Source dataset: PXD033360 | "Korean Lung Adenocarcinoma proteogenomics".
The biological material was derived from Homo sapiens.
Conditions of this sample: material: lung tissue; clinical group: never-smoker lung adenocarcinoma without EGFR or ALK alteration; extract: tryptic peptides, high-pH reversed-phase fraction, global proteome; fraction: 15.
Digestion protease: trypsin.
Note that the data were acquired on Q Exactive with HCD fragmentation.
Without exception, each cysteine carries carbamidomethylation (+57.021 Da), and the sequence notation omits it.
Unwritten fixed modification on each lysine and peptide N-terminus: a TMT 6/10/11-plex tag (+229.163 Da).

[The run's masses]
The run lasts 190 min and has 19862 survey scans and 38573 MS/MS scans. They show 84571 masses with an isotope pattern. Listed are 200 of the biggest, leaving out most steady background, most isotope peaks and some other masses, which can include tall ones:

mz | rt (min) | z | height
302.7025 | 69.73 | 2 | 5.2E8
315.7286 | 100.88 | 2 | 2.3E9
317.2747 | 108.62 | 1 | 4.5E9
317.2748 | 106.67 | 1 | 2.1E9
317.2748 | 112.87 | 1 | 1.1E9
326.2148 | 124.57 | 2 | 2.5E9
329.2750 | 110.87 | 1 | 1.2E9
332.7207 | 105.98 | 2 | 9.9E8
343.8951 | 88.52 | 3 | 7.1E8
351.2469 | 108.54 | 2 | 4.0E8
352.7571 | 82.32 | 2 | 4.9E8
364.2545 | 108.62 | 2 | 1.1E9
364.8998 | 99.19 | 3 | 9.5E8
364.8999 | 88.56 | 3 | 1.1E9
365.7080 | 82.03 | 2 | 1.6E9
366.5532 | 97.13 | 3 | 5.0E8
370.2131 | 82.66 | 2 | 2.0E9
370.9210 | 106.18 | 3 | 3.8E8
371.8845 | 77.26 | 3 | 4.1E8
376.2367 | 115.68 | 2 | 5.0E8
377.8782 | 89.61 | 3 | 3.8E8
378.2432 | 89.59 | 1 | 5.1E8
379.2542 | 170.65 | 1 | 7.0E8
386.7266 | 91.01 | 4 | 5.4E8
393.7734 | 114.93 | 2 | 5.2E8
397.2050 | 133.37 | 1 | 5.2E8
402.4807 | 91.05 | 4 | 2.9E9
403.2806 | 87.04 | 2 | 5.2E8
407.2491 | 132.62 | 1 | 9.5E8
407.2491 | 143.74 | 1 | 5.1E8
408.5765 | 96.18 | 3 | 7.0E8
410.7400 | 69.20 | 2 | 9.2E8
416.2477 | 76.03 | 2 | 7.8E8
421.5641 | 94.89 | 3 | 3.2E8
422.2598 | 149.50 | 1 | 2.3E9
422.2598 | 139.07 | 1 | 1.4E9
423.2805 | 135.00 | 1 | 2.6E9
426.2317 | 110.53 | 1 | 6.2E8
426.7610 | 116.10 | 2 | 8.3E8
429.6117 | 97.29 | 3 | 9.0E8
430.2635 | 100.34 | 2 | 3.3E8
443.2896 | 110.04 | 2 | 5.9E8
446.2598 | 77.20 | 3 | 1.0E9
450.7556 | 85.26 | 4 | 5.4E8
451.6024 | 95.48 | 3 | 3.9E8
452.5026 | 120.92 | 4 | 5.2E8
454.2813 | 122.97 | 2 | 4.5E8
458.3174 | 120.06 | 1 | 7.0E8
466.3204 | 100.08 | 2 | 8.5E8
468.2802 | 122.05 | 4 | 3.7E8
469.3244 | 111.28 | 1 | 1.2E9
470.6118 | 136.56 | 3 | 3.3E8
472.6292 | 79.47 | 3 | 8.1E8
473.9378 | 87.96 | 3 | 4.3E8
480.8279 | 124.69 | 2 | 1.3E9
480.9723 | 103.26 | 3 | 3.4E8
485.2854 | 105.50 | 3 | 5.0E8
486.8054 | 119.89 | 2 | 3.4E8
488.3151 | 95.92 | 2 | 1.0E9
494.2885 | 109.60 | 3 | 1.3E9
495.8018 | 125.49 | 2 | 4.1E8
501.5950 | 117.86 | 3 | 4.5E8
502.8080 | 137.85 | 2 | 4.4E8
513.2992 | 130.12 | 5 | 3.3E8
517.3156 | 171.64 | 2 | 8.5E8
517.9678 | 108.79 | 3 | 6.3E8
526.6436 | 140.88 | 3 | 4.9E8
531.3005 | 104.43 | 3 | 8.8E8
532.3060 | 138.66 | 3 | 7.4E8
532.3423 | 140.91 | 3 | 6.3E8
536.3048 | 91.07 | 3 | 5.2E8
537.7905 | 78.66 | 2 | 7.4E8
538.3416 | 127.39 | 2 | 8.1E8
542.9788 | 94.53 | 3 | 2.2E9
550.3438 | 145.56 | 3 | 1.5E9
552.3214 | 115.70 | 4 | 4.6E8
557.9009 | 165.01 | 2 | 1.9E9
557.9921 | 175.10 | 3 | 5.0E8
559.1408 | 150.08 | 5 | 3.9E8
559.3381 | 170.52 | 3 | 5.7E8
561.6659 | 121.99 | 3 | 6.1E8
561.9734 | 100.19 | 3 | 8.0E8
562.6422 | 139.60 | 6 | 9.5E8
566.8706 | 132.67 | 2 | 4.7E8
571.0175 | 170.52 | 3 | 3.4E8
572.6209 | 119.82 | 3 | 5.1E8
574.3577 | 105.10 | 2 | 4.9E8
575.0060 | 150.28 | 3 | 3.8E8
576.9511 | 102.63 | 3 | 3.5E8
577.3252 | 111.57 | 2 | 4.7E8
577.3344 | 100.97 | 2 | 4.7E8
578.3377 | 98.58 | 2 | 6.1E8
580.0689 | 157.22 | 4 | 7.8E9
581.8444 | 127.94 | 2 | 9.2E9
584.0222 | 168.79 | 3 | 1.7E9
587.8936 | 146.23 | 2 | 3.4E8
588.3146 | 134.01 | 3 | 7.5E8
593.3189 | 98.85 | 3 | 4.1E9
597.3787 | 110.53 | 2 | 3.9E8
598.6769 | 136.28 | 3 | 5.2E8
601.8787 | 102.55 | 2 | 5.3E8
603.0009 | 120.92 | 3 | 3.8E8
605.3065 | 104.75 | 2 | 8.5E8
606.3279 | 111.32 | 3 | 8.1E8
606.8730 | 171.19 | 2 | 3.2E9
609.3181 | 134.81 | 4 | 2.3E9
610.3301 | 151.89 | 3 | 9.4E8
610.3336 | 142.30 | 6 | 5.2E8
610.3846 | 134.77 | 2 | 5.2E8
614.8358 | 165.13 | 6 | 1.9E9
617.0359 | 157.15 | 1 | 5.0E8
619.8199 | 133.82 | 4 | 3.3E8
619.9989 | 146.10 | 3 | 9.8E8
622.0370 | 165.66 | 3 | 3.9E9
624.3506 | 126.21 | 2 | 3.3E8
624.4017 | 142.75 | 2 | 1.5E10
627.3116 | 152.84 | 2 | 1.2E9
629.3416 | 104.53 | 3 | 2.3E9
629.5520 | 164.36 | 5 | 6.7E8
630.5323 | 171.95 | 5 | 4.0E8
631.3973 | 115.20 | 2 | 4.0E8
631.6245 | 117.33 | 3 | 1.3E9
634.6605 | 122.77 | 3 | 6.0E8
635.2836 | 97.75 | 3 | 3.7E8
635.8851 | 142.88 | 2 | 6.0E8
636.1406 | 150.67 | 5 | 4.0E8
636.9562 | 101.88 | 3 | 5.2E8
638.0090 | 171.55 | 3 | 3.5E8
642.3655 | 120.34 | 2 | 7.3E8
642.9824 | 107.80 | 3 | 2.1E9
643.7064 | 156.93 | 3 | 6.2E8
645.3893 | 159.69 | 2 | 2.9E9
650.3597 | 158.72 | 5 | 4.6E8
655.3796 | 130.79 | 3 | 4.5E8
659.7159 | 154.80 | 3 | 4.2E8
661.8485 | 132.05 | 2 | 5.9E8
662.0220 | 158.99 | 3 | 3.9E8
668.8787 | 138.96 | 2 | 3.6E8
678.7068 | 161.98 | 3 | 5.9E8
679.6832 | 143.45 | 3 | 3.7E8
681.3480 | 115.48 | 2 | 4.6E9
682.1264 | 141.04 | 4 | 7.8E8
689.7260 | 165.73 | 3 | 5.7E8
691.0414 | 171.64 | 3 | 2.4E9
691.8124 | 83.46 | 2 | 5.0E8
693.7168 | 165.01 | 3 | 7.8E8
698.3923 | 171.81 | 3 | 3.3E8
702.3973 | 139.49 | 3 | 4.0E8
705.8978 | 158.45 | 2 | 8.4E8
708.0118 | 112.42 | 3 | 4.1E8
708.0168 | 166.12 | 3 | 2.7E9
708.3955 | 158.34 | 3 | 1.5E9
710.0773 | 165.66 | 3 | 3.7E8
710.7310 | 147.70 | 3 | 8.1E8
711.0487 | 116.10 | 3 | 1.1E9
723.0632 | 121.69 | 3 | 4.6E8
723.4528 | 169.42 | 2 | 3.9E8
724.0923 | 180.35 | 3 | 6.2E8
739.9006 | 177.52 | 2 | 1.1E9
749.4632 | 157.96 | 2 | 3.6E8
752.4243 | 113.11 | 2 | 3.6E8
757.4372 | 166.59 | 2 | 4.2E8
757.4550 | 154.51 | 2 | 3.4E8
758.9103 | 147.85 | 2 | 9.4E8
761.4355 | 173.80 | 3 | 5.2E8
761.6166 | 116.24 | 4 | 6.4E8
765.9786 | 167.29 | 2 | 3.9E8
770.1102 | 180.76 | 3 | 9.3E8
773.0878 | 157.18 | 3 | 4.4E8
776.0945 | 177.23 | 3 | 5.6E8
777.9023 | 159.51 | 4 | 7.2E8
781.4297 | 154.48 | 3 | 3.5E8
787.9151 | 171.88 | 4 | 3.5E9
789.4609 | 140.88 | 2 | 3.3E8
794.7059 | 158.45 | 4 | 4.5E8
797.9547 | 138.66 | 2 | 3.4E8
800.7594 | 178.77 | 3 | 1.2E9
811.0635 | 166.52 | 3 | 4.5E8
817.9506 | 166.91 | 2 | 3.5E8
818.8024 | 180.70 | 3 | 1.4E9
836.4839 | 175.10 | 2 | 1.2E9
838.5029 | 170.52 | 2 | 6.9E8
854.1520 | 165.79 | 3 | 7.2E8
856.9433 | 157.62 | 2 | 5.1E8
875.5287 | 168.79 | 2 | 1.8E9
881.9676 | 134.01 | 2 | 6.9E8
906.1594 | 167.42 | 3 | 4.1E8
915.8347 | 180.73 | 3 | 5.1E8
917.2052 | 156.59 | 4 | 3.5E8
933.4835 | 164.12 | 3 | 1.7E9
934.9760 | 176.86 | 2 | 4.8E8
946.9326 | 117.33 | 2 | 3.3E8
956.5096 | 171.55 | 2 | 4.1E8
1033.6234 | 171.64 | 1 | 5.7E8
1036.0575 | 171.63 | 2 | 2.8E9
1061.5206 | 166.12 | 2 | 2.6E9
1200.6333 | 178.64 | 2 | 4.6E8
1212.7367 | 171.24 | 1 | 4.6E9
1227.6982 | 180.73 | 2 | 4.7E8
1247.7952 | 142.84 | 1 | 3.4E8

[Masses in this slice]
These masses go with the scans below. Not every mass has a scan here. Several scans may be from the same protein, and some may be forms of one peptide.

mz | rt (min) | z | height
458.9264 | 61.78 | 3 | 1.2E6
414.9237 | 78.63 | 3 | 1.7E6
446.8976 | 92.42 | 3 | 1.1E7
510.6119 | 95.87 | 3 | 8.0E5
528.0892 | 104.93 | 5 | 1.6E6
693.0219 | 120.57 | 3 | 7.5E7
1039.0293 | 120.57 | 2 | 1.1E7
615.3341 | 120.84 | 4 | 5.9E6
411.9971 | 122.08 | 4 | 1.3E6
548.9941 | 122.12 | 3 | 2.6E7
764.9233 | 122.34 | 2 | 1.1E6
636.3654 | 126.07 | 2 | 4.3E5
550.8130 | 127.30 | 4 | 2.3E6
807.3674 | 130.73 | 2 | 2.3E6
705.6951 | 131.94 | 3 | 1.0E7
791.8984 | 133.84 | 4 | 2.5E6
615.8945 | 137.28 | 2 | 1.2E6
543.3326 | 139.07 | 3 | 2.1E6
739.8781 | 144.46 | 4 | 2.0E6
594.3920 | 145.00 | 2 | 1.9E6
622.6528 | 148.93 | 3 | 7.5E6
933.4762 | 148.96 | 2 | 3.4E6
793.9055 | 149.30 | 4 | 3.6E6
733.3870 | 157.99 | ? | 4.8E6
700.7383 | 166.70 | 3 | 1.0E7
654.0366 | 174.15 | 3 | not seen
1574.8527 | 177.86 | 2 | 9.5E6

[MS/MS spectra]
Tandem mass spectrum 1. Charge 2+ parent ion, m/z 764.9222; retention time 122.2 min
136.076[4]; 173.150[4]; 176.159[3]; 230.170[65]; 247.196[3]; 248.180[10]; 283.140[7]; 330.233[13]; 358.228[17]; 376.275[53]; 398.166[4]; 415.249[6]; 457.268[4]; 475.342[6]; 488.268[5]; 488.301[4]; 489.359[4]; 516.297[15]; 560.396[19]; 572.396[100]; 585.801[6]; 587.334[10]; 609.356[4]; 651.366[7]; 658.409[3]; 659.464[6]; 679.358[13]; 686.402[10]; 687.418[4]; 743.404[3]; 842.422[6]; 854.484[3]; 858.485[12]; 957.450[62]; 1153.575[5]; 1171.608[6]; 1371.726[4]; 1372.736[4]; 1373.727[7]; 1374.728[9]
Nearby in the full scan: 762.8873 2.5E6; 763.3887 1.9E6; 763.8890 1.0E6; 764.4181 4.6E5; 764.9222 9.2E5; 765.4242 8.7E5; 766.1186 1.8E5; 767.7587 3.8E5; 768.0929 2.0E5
Peak labels: 136.076 = immonium Y, 230.170 = cleaved tag, 330.233 = a1, 358.228 = b1, 376.275 = y1, 415.249 = b2, 475.342 = y2, 488.301 = a3, 516.297 = b3, 572.396 = y3, 651.366 = a4, 679.358 = b4, 687.418 = y4, 842.422 = b5, 957.450 = b6, 1153.575 = b8, 1171.608 = y8
Top hit: QGTYYDPVK
Confidence in the match: very high
Also possible: none
Source protein: Latent-transforming growth factor beta-binding protein 1 (LTBP1, Q14766)

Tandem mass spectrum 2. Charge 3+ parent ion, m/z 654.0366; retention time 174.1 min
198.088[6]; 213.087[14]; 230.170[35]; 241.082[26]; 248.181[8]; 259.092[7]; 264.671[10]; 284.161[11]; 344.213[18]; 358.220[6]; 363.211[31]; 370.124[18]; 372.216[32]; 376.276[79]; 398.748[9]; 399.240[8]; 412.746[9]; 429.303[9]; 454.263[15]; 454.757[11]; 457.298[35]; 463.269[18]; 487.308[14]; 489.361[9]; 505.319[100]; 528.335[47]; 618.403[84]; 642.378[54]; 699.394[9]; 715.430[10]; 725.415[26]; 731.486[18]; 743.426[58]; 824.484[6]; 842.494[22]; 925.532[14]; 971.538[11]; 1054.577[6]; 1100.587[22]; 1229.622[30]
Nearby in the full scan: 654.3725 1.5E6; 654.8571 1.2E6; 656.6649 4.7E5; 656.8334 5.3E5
Peak labels: 230.170 = cleaved tag, 241.082 = T(+27.99)E-H2O internal, 259.092 = T(+27.99)E internal, 344.213 = b1, 376.276 = y1, 429.303 = a2, 457.298 = b2, 487.308 = y2-H2O, 505.319 = y2, 528.335 = b3, 618.403 = y3, 642.378 = b4, 715.430 = a5, 725.415 = b5-H2O, 731.486 = y4, 743.426 = b5, 824.484 = b6-H2O, 842.494 = b6, 971.538 = b7, 1100.587 = b8, 1229.622 = b9
Top hit: NLANTVT(+27.99)EEILEK
Confidence in the match: high
Also possible: none
Source protein: Heterogeneous nuclear ribonucleoprotein Q (SYNCRIP, O60506)

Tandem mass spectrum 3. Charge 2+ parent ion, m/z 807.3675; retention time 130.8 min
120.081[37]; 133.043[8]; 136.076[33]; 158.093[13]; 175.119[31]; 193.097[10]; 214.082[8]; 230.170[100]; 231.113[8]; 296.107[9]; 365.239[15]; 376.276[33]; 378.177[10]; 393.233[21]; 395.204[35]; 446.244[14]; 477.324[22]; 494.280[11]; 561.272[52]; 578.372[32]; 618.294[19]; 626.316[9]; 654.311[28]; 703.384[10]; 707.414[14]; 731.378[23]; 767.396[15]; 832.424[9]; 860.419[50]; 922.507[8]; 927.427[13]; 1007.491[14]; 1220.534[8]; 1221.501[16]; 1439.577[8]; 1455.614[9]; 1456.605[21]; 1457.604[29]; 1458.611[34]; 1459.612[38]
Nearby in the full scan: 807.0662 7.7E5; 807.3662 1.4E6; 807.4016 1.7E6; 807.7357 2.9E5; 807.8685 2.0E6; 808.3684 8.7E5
Peak labels: 133.043 = immonium C(cam), 136.076 = immonium Y, 158.093 = y1-NH3, 175.119 = y1, 230.170 = cleaved tag, 365.239 = a1, 378.177 = y3-NH3, 393.233 = b1, 395.204 = y3, 494.280 = b2, 626.316 = a3, 654.311 = b3, 767.396 = b4, 927.427 = b5, 1221.501 = y9
Top hit: YTCICYEGYR
Confidence in the match: very high
Also possible: none
Source protein: Latent-transforming growth factor beta-binding protein 1 (LTBP1, Q14766)

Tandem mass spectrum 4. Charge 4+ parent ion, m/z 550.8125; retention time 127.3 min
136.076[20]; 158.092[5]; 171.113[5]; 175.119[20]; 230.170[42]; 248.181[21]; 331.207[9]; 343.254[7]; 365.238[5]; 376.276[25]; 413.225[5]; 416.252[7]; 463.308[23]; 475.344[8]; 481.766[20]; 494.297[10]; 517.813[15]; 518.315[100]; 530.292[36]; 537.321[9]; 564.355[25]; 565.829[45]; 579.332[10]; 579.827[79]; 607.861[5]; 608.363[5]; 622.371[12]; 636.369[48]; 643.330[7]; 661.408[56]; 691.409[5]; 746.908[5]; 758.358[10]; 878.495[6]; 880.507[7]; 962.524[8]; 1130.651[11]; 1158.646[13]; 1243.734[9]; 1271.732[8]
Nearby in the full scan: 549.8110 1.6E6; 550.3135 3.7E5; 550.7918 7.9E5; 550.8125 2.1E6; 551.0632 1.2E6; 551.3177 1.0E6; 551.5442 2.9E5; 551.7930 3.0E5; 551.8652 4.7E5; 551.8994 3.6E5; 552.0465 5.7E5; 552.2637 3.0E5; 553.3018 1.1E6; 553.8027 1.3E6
Peak labels: 136.076 = immonium Y, 230.170 = cleaved tag, 331.207 = y4++, 343.254 = b1, 376.276 = y1, 463.308 = y2, 481.766 = b6++, 530.292 = b7++, 564.355 = y3, 579.827 = b8++, 636.369 = b9++, 661.408 = y4, 962.524 = b6, 1130.651 = a8, 1158.646 = b8, 1243.734 = a9, 1271.732 = b9
Top hit: LRNEYGPVLHMPTSK
Confidence in the match: very high
Also possible: none
Source protein: Pleiotropic regulator 1 (PLRG1, O43660)

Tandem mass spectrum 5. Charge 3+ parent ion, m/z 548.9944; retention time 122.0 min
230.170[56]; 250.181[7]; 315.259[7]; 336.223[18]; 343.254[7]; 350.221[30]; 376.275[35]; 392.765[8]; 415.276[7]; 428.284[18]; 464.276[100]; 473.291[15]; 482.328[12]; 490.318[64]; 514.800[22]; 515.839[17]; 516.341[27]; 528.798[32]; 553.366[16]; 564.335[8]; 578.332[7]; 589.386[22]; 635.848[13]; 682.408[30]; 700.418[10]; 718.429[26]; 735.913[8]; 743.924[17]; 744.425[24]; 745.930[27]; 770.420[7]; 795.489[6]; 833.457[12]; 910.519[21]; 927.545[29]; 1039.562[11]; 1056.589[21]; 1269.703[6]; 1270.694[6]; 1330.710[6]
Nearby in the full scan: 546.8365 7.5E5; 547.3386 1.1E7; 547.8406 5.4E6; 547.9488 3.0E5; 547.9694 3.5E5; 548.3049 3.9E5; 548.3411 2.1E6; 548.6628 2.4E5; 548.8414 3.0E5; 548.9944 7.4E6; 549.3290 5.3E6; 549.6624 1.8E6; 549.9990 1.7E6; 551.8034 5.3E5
Peak labels: 230.170 = cleaved tag, 250.181 = b2++, 315.259 = a1, 343.254 = b1, 350.221 = b4++, 376.275 = y1, 464.276 = b6++, 473.291 = y2-NH3, 482.328 = b2-NH3, 490.318 = y2, 528.798 = b7++, 553.366 = b3-NH3, 578.332 = b8++, 589.386 = y3, 682.408 = b4-NH3, 700.418 = y4-H2O, 718.429 = y4, 795.489 = b5-NH3, 833.457 = y5, 910.519 = b6-NH3, 927.545 = b6, 1039.562 = b7-NH3, 1056.589 = b7, 1269.703 = b9
Top hit: LRAELDEVNK
Confidence in the match: very high
Also possible: none
Source protein: Lamin-B2 (LMNB2, Q03252)

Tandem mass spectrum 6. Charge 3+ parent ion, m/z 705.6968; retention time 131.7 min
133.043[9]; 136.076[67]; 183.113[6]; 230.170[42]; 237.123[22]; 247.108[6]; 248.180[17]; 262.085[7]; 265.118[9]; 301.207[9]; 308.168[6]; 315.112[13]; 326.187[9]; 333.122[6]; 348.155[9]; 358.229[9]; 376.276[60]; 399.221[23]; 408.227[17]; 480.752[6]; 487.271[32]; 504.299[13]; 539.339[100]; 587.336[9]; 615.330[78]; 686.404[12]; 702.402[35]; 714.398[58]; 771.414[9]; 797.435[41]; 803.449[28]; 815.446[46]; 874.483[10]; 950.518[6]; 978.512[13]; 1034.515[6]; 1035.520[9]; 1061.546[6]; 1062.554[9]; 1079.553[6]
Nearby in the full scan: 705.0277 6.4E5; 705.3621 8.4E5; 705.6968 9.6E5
Peak labels: no assignments
Top hit: none found

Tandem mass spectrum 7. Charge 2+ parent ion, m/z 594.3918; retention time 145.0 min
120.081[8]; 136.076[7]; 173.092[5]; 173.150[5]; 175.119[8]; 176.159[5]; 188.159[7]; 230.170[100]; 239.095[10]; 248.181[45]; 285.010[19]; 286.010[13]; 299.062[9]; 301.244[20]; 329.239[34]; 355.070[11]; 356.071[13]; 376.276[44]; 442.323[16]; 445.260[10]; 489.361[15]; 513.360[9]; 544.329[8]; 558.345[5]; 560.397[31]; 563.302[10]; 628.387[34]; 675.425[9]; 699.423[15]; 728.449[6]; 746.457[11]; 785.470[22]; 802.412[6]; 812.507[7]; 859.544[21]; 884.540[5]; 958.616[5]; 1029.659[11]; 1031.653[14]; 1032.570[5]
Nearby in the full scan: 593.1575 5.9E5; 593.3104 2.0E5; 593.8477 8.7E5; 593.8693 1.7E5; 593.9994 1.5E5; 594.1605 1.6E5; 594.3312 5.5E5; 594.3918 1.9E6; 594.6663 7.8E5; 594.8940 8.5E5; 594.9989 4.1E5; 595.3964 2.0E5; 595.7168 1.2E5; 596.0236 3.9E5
Peak labels: 230.170 = cleaved tag, 301.244 = a1, 329.239 = b1, 376.276 = y1, 442.323 = b2, 489.361 = y2, 513.360 = b3, 560.397 = y3, 628.387 = b4, 675.425 = y4, 699.423 = b5, 728.449 = y5-H2O, 746.457 = y5, 812.507 = b6, 859.544 = y6
Top hit: VLADALK
Confidence in the match: very high
Also possible: none
Source protein: Small ribosomal subunit protein uS8 (RPS15A, P62244) (or a close relative)

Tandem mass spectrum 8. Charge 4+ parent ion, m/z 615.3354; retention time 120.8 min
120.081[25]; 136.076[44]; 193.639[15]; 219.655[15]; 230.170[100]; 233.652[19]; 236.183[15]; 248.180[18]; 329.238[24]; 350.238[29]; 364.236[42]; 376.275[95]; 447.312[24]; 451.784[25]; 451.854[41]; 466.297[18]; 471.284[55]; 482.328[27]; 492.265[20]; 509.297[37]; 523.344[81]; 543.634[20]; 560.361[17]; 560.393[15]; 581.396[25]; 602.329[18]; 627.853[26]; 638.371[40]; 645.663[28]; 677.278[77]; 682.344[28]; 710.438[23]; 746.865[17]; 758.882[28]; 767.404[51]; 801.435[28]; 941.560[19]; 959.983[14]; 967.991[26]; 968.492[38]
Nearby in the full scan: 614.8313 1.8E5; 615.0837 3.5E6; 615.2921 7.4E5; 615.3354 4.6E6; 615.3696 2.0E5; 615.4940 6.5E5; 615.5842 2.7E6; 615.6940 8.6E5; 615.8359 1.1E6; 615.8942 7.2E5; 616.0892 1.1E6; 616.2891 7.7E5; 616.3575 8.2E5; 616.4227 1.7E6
Peak labels: 120.081 = immonium F, 136.076 = immonium Y, 193.639 = b1++, 230.170 = cleaved tag, 364.236 = b4++, 376.275 = y1, 471.284 = b6++, 482.328 = b2-NH3, 523.344 = y2, 581.396 = b3-NH3, 627.853 = b9-NH3++, 638.371 = y3, 645.663 = b14+++, 710.438 = b4-NH3, 758.882 = y10++, 801.435 = y4, 941.560 = b6, 967.991 = b14++, 968.492 = b14++ isotope
Top hit: RLVEVDSSRQQEYDFK with an M+1 precursor
Confidence in the match: high
Also possible: none
Source protein: Lamin-B2 (LMNB2, Q03252)

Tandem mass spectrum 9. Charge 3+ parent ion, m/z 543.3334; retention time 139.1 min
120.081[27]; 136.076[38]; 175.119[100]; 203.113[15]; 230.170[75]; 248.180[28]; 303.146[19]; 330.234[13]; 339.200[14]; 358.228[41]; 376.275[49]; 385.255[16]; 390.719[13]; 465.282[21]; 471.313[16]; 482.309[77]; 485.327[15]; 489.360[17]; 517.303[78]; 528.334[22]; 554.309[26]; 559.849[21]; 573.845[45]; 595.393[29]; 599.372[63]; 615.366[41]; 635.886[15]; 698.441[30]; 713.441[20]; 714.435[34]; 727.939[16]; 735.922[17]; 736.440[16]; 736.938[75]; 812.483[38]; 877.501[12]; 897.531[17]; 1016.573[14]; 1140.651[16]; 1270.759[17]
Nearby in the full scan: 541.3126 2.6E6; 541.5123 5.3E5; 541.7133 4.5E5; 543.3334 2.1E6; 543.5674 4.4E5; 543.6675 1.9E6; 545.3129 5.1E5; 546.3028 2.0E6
Peak labels: 136.076 = immonium Y, 175.119 = y1, 230.170 = cleaved tag, 330.234 = a1, 358.228 = b1, 385.255 = y3, 465.282 = y4-NH3, 471.313 = b2, 482.309 = y4, 517.303 = b7++, 528.334 = b3, 573.845 = b8++, 595.393 = y5, 615.366 = b4, 635.886 = y11++, 714.435 = b5, 877.501 = b6, 897.531 = y7-NH3, 1016.573 = b7-NH3, 1140.651 = y10-NH3, 1270.759 = y11
Top hit: QIGSVYRLPPLR
Confidence in the match: very high
Also possible: none
Source protein: Histidine-rich glycoprotein (HRG, P04196)

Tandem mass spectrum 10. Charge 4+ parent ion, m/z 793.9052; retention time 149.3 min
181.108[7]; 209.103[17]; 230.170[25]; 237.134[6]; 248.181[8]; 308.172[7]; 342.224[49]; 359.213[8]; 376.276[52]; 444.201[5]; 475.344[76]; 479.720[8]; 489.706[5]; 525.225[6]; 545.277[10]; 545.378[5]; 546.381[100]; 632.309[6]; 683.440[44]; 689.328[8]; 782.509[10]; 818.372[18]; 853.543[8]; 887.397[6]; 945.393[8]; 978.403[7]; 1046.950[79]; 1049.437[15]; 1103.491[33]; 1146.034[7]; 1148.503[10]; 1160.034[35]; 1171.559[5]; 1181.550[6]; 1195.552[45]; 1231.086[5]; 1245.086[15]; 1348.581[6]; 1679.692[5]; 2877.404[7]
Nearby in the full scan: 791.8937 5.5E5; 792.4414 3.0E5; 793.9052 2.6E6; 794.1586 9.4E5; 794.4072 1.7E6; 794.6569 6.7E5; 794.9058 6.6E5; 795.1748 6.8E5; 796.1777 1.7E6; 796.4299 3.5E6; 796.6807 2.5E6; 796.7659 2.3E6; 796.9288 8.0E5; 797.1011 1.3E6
Peak labels: 181.108 = HA-CO internal, 209.103 = HA internal, 230.170 = cleaved tag, 237.134 = VH internal, 308.172 = AVH internal, 342.224 = y4++, 359.213 = b1, 376.276 = y1, 475.344 = y2, 545.277 = b3, 546.381 = y3, 632.309 = b4, 683.440 = y4, 689.328 = b5, 782.509 = y5, 818.372 = b6, 853.543 = y6, 978.403 = b7, 1046.950 = b18++, 1049.437 = b8, 1103.491 = b19++, 1148.503 = b9, 1160.034 = b20++, 1195.552 = b21++, 1245.086 = b22++, 1348.581 = b11, 1679.692 = b14
Top hit: EGESGECAVAESEDRAADLLAVHAVK with an M+1 precursor
Confidence in the match: very high
Also possible: none
Source protein: Biorientation of chromosomes in cell division protein 1-like 1 (BOD1L1, Q8NFC6)

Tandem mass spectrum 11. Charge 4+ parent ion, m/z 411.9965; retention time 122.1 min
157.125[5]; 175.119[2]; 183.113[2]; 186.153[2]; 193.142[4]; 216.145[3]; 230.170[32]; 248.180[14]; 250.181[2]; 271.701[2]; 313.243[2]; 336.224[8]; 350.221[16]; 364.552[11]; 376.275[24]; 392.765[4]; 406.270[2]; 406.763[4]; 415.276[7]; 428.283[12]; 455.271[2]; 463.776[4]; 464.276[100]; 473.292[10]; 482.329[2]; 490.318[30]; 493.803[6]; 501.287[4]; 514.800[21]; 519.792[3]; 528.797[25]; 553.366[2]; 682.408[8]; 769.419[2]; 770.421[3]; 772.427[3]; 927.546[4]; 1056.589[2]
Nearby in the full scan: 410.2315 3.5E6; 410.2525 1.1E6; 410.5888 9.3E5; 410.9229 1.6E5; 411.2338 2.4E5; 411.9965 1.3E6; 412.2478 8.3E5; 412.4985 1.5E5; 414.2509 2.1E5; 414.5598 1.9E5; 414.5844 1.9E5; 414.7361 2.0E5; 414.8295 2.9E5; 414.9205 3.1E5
Same neutral mass as scan 5, at another charge and at about the same time. Shared peaks include that scan's b2++, b4++, b6, b6++, b7, b7++, y1 and y2.
Peak labels: 230.170 = cleaved tag, 250.181 = b2++, 350.221 = b4++, 376.275 = y1, 406.763 = b5++, 455.271 = b6-H2O++, 464.276 = b6++, 473.292 = y2-NH3, 482.329 = b2-NH3, 490.318 = y2, 519.792 = b7-H2O++, 528.797 = b7++, 553.366 = b3-NH3, 682.408 = b4-NH3, 927.546 = b6, 1056.589 = b7
Top hit: LRAELDEVNK
Confidence in the match: very high
Also possible: none
Source protein: Lamin-B2 (LMNB2, Q03252)

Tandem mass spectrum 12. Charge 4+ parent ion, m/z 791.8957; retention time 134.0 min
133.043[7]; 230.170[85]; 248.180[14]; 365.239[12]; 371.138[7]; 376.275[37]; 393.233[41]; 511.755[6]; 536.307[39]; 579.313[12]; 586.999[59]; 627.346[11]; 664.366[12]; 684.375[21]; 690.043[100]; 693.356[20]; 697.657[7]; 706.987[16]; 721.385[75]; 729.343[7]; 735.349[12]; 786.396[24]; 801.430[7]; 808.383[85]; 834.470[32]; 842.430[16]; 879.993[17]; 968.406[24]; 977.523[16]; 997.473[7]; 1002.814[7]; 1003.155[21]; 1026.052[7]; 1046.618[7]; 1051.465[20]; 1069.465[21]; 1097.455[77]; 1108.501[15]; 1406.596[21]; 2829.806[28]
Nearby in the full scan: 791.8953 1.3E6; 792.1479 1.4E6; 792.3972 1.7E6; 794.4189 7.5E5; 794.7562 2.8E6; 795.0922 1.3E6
Peak labels: 133.043 = immonium C(cam), 230.170 = cleaved tag, 365.239 = a1, 376.275 = y1, 393.233 = b1, 536.307 = y2, 579.313 = b2, 586.999 = y13+++, 664.366 = y3, 690.043 = y16+++, 693.356 = b3, 706.987 = b15+++, 721.385 = y4, 786.396 = y18+++, 808.383 = b4, 834.470 = y5, 879.993 = y13++, 968.406 = b5, 977.523 = y15-NH3++, 1026.052 = y16-NH3++, 1046.618 = y7, 1051.465 = b15-NH3++, 1069.465 = a6, 1097.455 = b6, 1406.596 = b9
Top hit: YWNDCEPPDSRRPSEIVIGQCK
Confidence in the match: very high
Also possible: none
Source protein: Histidine-rich glycoprotein (HRG, P04196)

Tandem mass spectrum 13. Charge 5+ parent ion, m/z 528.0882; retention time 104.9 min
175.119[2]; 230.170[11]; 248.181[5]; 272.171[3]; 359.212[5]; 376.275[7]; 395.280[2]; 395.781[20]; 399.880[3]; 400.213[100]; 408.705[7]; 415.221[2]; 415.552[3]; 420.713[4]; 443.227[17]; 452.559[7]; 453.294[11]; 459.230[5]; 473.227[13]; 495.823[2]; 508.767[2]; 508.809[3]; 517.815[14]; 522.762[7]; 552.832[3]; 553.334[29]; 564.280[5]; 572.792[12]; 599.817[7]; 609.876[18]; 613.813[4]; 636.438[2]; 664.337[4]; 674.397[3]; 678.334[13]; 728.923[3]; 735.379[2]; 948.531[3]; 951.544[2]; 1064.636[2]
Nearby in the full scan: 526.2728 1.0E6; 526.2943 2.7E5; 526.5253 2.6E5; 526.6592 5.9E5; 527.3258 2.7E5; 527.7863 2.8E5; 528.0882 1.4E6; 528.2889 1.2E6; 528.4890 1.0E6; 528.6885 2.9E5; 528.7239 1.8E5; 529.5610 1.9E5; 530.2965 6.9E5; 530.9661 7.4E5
Peak labels: 230.170 = cleaved tag, 359.212 = b1, 376.275 = y1, 395.781 = y3++, 408.705 = b5++, 473.227 = b6++, 508.809 = y5-NH3++, 522.762 = b7++
Top hit: EERGDEVM(+15.99)VELAENGKK
Confidence in the match: high
Also possible: none
Source protein: Myosin-10 (MYH10, P35580)

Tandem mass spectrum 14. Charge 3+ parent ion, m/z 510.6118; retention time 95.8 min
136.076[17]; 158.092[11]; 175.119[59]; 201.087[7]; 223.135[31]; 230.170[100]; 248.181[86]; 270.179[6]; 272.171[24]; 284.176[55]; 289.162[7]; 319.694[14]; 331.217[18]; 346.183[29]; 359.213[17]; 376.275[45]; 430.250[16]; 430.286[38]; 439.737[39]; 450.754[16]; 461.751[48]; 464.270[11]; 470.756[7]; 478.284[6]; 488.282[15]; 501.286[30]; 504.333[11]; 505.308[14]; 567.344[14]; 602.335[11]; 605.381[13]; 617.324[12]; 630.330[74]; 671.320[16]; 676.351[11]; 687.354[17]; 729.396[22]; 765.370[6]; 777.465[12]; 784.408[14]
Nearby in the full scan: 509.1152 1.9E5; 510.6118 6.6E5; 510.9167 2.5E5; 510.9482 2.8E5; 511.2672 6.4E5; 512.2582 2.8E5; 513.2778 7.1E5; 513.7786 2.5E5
Peak labels: 158.092 = y1-NH3, 175.119 = y1, 230.170 = cleaved tag, 331.217 = y2, 359.213 = b1, 430.250 = b2, 450.754 = y7++, 501.286 = b3, 602.335 = a4, 630.330 = b4, 671.320 = y5-NH3, 729.396 = b5, 784.408 = y6-NH3
Top hit: EAAEVLQNN(+0.98)RR
Confidence in the match: low
Also possible: EAAEVLQN(+0.98)NRR [very low]; EAAEVLQ(+0.98)NNRR [very low]
These differ only in where the modification sits.
Source protein: Isoform 2 of NEDD8-conjugating enzyme Ubc12 (UBE2M, P61081-2) (or a close relative)

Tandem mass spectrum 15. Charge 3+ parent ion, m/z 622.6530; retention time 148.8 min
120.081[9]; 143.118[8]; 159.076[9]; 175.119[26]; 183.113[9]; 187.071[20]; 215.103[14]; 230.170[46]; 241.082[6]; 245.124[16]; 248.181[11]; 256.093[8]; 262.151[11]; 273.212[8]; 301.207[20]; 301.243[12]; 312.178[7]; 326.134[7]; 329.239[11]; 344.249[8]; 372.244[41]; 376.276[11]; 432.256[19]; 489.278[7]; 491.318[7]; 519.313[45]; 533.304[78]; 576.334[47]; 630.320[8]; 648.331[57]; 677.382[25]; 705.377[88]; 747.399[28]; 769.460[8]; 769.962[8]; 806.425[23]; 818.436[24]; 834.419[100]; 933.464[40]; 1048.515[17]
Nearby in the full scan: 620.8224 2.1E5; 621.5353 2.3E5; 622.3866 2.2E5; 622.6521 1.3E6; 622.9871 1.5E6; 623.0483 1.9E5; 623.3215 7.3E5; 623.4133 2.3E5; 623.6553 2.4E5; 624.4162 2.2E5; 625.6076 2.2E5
Peak labels: 120.081 = immonium F, 159.076 = TG internal, 175.119 = y1, 187.071 = GE internal, 215.103 = VD internal, 230.170 = cleaved tag, 245.124 = y2-NH3, 262.151 = y2, 273.212 = a1, 301.207 = b1, 344.249 = a2, 372.244 = b2, 432.256 = y4, 491.318 = a3, 519.313 = b3, 533.304 = y5, 576.334 = b4, 630.320 = y6-H2O, 648.331 = y6, 677.382 = a5, 705.377 = b5, 747.399 = y7, 806.425 = a6, 818.436 = y8, 834.419 = b6, 933.464 = y9, 1048.515 = b8
Top hit: AAFGEEVDAVDTGISR
Confidence in the match: very high
Also possible: none
Source protein: DNA fragmentation factor subunit alpha (DFFA, O00273)

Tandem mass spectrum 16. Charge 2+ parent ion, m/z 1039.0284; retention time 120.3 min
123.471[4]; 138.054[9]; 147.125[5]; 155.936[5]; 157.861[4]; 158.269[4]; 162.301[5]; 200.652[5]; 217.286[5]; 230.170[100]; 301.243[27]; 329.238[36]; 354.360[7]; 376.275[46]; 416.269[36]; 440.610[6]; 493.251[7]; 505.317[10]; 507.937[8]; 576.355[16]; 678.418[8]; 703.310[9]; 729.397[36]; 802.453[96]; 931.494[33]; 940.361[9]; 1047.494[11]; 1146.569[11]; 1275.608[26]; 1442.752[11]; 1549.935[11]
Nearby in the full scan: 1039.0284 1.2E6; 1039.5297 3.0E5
Peak labels: 230.170 = cleaved tag, 301.243 = a1, 329.238 = b1, 376.275 = y1, 416.269 = b2, 505.317 = y2, 576.355 = y3, 729.397 = b5, 802.453 = y5, 931.494 = y6, 1047.494 = b8, 1146.569 = b9, 1275.608 = b10
Top hit: VSPTDCSAVEPEAEK
Confidence in the match: very high
Also possible: none
Source protein: Histidine-rich glycoprotein (HRG, P04196)

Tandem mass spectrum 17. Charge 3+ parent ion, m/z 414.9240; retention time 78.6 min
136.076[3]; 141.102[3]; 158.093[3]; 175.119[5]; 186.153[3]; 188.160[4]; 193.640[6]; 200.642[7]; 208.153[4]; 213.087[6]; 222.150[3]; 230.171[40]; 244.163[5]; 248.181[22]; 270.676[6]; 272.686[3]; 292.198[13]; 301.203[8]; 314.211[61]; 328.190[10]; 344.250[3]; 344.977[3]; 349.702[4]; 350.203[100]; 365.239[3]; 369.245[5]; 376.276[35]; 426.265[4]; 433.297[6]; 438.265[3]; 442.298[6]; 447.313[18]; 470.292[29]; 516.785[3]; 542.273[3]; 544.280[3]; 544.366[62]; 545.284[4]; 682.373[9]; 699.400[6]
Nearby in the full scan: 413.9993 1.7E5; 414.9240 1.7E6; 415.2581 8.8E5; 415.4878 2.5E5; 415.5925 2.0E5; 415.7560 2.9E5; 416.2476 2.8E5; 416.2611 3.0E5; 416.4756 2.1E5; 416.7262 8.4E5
Peak labels: 193.640 = b1++, 213.087 = PD internal, 230.171 = cleaved tag, 244.163 = b2++, 272.686 = y3++, 350.203 = b4++, 376.276 = y1, 447.313 = y2, 470.292 = b2-NH3, 544.366 = y3, 682.373 = b4-NH3, 699.400 = b4
Top hit: RTPDPAK
Confidence in the match: very high
Also possible: none
Source protein: UPF0690 protein C1orf52 (C1orf52, Q8N6N3)

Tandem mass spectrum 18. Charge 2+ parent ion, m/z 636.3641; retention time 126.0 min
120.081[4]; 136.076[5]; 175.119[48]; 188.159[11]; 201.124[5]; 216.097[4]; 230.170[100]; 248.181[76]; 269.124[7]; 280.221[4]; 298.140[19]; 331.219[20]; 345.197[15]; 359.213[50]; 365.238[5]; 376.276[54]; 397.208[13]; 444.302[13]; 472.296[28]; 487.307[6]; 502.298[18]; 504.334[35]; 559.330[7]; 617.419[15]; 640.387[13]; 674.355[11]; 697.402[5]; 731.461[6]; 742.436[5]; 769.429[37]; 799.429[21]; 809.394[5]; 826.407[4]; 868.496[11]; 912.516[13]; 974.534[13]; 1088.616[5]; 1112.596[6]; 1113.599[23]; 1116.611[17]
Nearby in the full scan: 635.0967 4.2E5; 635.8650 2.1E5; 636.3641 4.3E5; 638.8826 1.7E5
Peak labels: 175.119 = y1, 230.170 = cleaved tag, 298.140 = PAE internal, 331.219 = a1, 359.213 = b1, 397.208 = PAEV internal, 444.302 = a2, 472.296 = b2, 502.298 = y4, 640.387 = b4, 769.429 = b5, 799.429 = y7, 868.496 = b6, 912.516 = y8
Top hit: ELPAEVVER with an M+1 precursor
Confidence in the match: very high
Also possible: none
Source protein: Zinc finger protein 462 (ZNF462, Q96JM2)

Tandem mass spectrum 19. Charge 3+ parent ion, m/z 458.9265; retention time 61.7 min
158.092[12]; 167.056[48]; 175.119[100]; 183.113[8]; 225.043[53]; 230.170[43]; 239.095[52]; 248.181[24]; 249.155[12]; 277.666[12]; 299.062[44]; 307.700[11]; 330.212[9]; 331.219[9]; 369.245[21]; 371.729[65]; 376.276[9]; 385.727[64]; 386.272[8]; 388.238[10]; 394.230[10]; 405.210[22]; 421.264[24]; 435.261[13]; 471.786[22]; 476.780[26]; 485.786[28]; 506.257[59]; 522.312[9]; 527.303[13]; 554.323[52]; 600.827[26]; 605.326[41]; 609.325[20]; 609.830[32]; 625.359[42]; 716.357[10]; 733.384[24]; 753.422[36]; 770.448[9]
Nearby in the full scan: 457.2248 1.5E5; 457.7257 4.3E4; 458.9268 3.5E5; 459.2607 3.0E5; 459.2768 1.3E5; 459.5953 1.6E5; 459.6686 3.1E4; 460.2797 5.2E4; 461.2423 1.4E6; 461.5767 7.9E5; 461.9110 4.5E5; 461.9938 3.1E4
Peak labels: 158.092 = y1-NH3, 175.119 = y1, 230.170 = cleaved tag, 249.155 = b2-NH3++, 277.666 = b3-NH3++, 385.727 = b5++, 386.272 = b1, 405.210 = y3, 435.261 = b6++, 476.780 = b7-H2O++, 485.786 = b7++, 506.257 = y4, 527.303 = b8-H2O++, 554.323 = b3-NH3, 600.827 = b9++, 605.326 = y5, 625.359 = b4-NH3, 716.357 = y6-NH3, 733.384 = y6, 753.422 = b5-NH3, 770.448 = b5
Top hit: RQGAQVTTER
Confidence in the match: very high
Also possible: none
Source protein: Sialic acid-binding Ig-like lectin 5 (SIGLEC5, O15389) (or a close relative)

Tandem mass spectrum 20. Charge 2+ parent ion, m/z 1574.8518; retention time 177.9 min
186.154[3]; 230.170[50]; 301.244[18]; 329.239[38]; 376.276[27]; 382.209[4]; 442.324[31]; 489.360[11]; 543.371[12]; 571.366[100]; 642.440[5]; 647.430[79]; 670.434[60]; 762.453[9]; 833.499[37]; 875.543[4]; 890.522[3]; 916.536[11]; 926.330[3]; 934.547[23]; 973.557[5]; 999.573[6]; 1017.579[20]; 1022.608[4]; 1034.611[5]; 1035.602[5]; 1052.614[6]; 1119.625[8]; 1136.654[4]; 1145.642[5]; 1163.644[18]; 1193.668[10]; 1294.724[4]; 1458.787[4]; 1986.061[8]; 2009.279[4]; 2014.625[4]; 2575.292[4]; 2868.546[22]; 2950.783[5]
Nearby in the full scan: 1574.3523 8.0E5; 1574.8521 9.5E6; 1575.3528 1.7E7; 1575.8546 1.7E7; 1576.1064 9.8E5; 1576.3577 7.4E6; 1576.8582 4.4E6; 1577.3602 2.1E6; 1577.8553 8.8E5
Peak labels: 230.170 = cleaved tag, 301.244 = a1, 329.239 = b1, 376.276 = y1, 382.209 = QPGV internal, 442.324 = b2, 489.360 = y2, 543.371 = a3, 571.366 = b3, 642.440 = a4, 647.430 = y4, 670.434 = b4, 762.453 = y5, 833.499 = b5, 875.543 = y6, 916.536 = b6-H2O, 934.547 = b6, 1017.579 = b7-H2O, 1022.608 = y7, 1035.602 = b7, 1119.625 = y8-NH3, 1136.654 = y8, 1145.642 = b8-H2O, 1163.644 = b8, 1193.668 = y9, 1294.724 = y10, 1986.061 = y16
Top hit: VLEVYTTQPGVQFYTGNFLDGTLK
Confidence in the match: very high
Also possible: none
Source protein: Galactose mutarotase (GALM, Q96C23)

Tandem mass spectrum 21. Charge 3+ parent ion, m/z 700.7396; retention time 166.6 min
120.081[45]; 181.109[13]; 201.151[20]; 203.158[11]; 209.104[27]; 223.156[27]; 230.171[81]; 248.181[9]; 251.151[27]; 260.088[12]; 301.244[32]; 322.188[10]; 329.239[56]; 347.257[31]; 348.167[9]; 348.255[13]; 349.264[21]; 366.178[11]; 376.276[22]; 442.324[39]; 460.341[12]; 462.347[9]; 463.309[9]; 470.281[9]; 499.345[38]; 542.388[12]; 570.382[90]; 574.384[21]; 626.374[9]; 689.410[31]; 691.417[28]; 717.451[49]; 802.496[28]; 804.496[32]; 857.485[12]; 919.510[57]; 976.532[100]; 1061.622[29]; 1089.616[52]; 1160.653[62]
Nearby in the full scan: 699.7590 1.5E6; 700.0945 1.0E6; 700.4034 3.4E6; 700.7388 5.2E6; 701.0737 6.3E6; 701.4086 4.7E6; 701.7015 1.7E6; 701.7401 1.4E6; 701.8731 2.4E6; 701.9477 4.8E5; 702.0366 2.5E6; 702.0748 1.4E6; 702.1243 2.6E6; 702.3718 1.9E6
Peak labels: no assignments
Top hit: no peptide assigned

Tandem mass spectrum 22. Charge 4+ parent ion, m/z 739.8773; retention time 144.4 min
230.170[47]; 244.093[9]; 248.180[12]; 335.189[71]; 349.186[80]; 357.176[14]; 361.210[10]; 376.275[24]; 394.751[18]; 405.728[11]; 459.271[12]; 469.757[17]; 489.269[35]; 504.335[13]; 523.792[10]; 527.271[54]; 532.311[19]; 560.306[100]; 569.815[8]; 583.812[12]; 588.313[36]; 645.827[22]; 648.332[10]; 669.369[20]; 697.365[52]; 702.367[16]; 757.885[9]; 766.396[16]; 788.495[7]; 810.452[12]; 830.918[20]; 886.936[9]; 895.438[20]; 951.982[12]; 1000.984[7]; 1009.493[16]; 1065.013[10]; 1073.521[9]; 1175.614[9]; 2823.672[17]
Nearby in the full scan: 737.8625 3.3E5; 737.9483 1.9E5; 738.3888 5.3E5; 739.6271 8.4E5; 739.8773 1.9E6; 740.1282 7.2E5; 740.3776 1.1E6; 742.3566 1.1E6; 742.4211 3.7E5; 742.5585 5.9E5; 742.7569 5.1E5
Peak labels: 230.170 = cleaved tag, 244.093 = QD internal, 349.186 = b4++, 357.176 = IQD internal, 361.210 = b1, 376.275 = y1, 394.751 = y5++, 405.728 = b5++, 459.271 = y6++, 469.757 = b6++, 489.269 = b2, 504.335 = y2, 523.792 = y7++, 527.271 = b7++, 532.311 = a3, 560.306 = b3, 583.812 = b8++, 588.313 = y8++, 645.827 = y9++, 648.332 = b9++, 669.369 = a4, 697.365 = b4, 702.367 = y10++, 757.885 = y11-NH3++, 766.396 = y11++, 788.495 = y5, 810.452 = b5, 830.918 = y12++, 895.438 = y13++, 951.982 = y14++, 1000.984 = y15-NH3++, 1009.493 = y15++, 1065.013 = y16-NH3++, 1073.521 = y16++, 1175.614 = y8
Top hit: MQAHIQDLEEQLDEEEGARQK with an M+1 precursor
Confidence in the match: very high
Also possible: none
Source protein: Myosin-10 (MYH10, P35580)

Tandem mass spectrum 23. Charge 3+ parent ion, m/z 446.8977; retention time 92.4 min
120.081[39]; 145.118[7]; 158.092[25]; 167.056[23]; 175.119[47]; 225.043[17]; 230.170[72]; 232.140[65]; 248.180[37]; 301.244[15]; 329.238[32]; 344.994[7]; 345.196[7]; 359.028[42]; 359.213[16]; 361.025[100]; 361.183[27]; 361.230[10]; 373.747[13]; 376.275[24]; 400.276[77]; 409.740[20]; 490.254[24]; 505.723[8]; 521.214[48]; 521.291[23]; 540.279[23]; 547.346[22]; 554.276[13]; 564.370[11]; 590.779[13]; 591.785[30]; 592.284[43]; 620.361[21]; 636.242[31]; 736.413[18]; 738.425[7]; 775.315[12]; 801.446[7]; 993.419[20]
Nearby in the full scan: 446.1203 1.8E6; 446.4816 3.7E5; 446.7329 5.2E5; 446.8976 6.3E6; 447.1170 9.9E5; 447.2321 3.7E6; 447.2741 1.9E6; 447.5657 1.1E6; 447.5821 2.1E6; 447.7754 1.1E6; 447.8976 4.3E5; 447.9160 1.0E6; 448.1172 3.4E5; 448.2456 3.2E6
Peak labels: 120.081 = immonium F, 158.092 = y1-NH3, 175.119 = y1, 230.170 = cleaved tag, 232.140 = y2, 301.244 = a1, 329.238 = b1, 361.183 = y3, 400.276 = b2, 409.740 = b5++, 505.723 = y8++, 521.214 = y4, 547.346 = b3, 554.276 = b7++, 636.242 = y5, 775.315 = y6-NH3, 801.446 = b5-NH3, 993.419 = y8-NH3
Top hit: VAFRDCEGR
Confidence in the match: very high
Also possible: none
Source protein: Fascin (FSCN1, Q16658)

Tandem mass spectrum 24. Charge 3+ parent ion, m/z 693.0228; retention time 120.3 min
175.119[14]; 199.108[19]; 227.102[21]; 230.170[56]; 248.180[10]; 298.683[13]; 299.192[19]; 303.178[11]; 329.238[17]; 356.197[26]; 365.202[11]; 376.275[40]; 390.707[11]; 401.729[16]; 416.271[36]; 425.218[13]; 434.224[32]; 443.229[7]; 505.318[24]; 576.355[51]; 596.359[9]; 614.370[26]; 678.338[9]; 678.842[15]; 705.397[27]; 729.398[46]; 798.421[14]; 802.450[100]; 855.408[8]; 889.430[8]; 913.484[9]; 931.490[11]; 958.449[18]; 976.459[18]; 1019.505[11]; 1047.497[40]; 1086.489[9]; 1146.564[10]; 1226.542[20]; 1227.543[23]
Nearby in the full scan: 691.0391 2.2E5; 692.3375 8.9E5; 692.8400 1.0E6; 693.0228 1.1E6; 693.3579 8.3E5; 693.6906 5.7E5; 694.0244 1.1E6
The same neutral mass as scan 16, in a different charge state and at about the same time. Shared peaks include that scan's b5, b8, b9, y1, y2, y3, y5 and y6.
Peak labels: 199.108 = PT internal, 227.102 = EP internal, 230.170 = cleaved tag, 329.238 = b1, 376.275 = y1, 401.729 = y5++, 416.271 = b2, 505.318 = y2, 576.355 = y3, 596.359 = b4-H2O, 614.370 = b4, 705.397 = y4, 729.398 = b5, 802.450 = y5, 889.430 = b6, 913.484 = y6-H2O, 931.490 = y6, 958.449 = b7-H2O, 976.459 = b7, 1019.505 = a8, 1047.497 = b8, 1146.564 = b9
Top hit: VSPTDCSAVEPEAEK
Confidence in the match: very high
Also possible: none
Source protein: Histidine-rich glycoprotein (HRG, P04196)

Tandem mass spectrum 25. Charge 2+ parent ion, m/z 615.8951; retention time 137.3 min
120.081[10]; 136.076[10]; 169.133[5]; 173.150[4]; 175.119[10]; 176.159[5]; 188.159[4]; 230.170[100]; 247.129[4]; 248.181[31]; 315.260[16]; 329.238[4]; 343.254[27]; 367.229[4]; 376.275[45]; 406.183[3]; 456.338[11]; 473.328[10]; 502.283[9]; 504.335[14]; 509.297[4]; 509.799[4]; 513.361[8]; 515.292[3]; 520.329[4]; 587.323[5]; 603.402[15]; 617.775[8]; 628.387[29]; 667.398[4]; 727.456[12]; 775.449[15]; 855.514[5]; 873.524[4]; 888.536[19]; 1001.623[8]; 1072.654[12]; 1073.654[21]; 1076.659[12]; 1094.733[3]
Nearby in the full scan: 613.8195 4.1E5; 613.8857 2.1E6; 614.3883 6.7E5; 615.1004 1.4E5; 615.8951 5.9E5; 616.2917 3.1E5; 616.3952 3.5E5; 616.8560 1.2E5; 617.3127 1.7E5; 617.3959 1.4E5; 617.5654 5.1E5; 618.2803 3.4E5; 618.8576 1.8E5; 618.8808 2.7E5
Peak labels: 230.170 = cleaved tag, 315.260 = a1, 343.254 = b1, 376.275 = y1, 456.338 = b2, 504.335 = y2, 513.361 = b3, 603.402 = y3, 628.387 = b4, 727.456 = b5, 775.449 = y5, 855.514 = b6, 888.536 = y6
Top hit: LLGDVQK
Confidence in the match: very high
Also possible: none
Source protein: Sialic acid-binding Ig-like lectin 5 (SIGLEC5, O15389) (or a close relative)

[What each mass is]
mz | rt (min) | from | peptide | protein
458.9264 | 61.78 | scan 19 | RQGAQVTTER | SIGLEC5 (or a close relative)
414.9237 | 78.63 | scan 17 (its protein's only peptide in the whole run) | RTPDPAK | C1orf52 (rests on one peptide)
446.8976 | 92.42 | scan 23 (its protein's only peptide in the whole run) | VAFRDCEGR | FSCN1 (rests on one peptide)
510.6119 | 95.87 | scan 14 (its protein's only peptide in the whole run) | EAAEVLQNN(+0.98)RR (site uncertain) | UBE2M (or a close relative) (rests on one peptide)
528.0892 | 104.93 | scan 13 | EERGDEVM(+15.99)VELAENGKK | MYH10
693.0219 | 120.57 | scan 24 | VSPTDCSAVEPEAEK | HRG
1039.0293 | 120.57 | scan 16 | VSPTDCSAVEPEAEK | HRG
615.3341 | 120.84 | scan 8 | RLVEVDSSRQQEYDFK with an M+1 precursor | LMNB2
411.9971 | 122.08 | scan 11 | LRAELDEVNK | LMNB2
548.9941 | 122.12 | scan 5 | LRAELDEVNK | LMNB2
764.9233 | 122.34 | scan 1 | QGTYYDPVK | LTBP1
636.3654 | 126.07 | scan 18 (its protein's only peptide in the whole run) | ELPAEVVER with an M+1 precursor | ZNF462 (rests on one peptide)
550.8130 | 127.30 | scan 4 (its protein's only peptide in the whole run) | LRNEYGPVLHMPTSK | PLRG1 (rests on one peptide)
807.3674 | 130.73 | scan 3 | YTCICYEGYR | LTBP1
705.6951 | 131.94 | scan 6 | unknown | -
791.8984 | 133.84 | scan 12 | YWNDCEPPDSRRPSEIVIGQCK | HRG
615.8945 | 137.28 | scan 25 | LLGDVQK | SIGLEC5 (or a close relative)
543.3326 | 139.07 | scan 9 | QIGSVYRLPPLR | HRG
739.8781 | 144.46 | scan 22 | MQAHIQDLEEQLDEEEGARQK with an M+1 precursor | MYH10
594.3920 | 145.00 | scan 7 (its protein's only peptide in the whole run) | VLADALK | RPS15A (or a close relative) (rests on one peptide)
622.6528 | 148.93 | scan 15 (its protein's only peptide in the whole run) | AAFGEEVDAVDTGISR | DFFA (rests on one peptide)
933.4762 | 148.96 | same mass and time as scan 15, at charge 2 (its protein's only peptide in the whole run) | AAFGEEVDAVDTGISR | DFFA (rests on one peptide)
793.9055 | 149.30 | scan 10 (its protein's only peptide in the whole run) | EGESGECAVAESEDRAADLLAVHAVK with an M+1 precursor | BOD1L1 (rests on one peptide)
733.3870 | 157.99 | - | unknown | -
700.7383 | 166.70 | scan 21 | unknown | -
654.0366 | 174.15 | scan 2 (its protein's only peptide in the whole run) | NLANTVT(+27.99)EEILEK | SYNCRIP (rests on one peptide)
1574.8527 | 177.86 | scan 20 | VLEVYTTQPGVQFYTGNFLDGTLK | GALM

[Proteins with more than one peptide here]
- Scans 1 and 3: 2 peptides of Latent-transforming growth factor beta-binding protein 1 (LTBP1, Q14766). These scans cover residues 896-905 and 1454-1462 of its 1721 residues.
- Scans 5, 8 and 11: 2 peptides of Lamin-B2 (LMNB2, Q03252). These scans cover residues 124-133 and 240-255 of its 620 residues.
- Scans 9, 12, 16 and 24: 3 peptides of Histidine-rich glycoprotein (HRG, P04196). These scans cover residues 19-33, 85-106 and 454-465 of its 525 residues.
- Scans 13 and 22: 2 peptides of Myosin-10 (MYH10, P35580). These scans cover residues 52-68 and 948-968 of its 1976 residues.
- Scans 19 and 25: 2 peptides of Sialic acid-binding Ig-like lectin 5 (SIGLEC5, O15389). These scans cover residues 92-98 and 217-226 of its 551 residues. Each could also come from a close relative.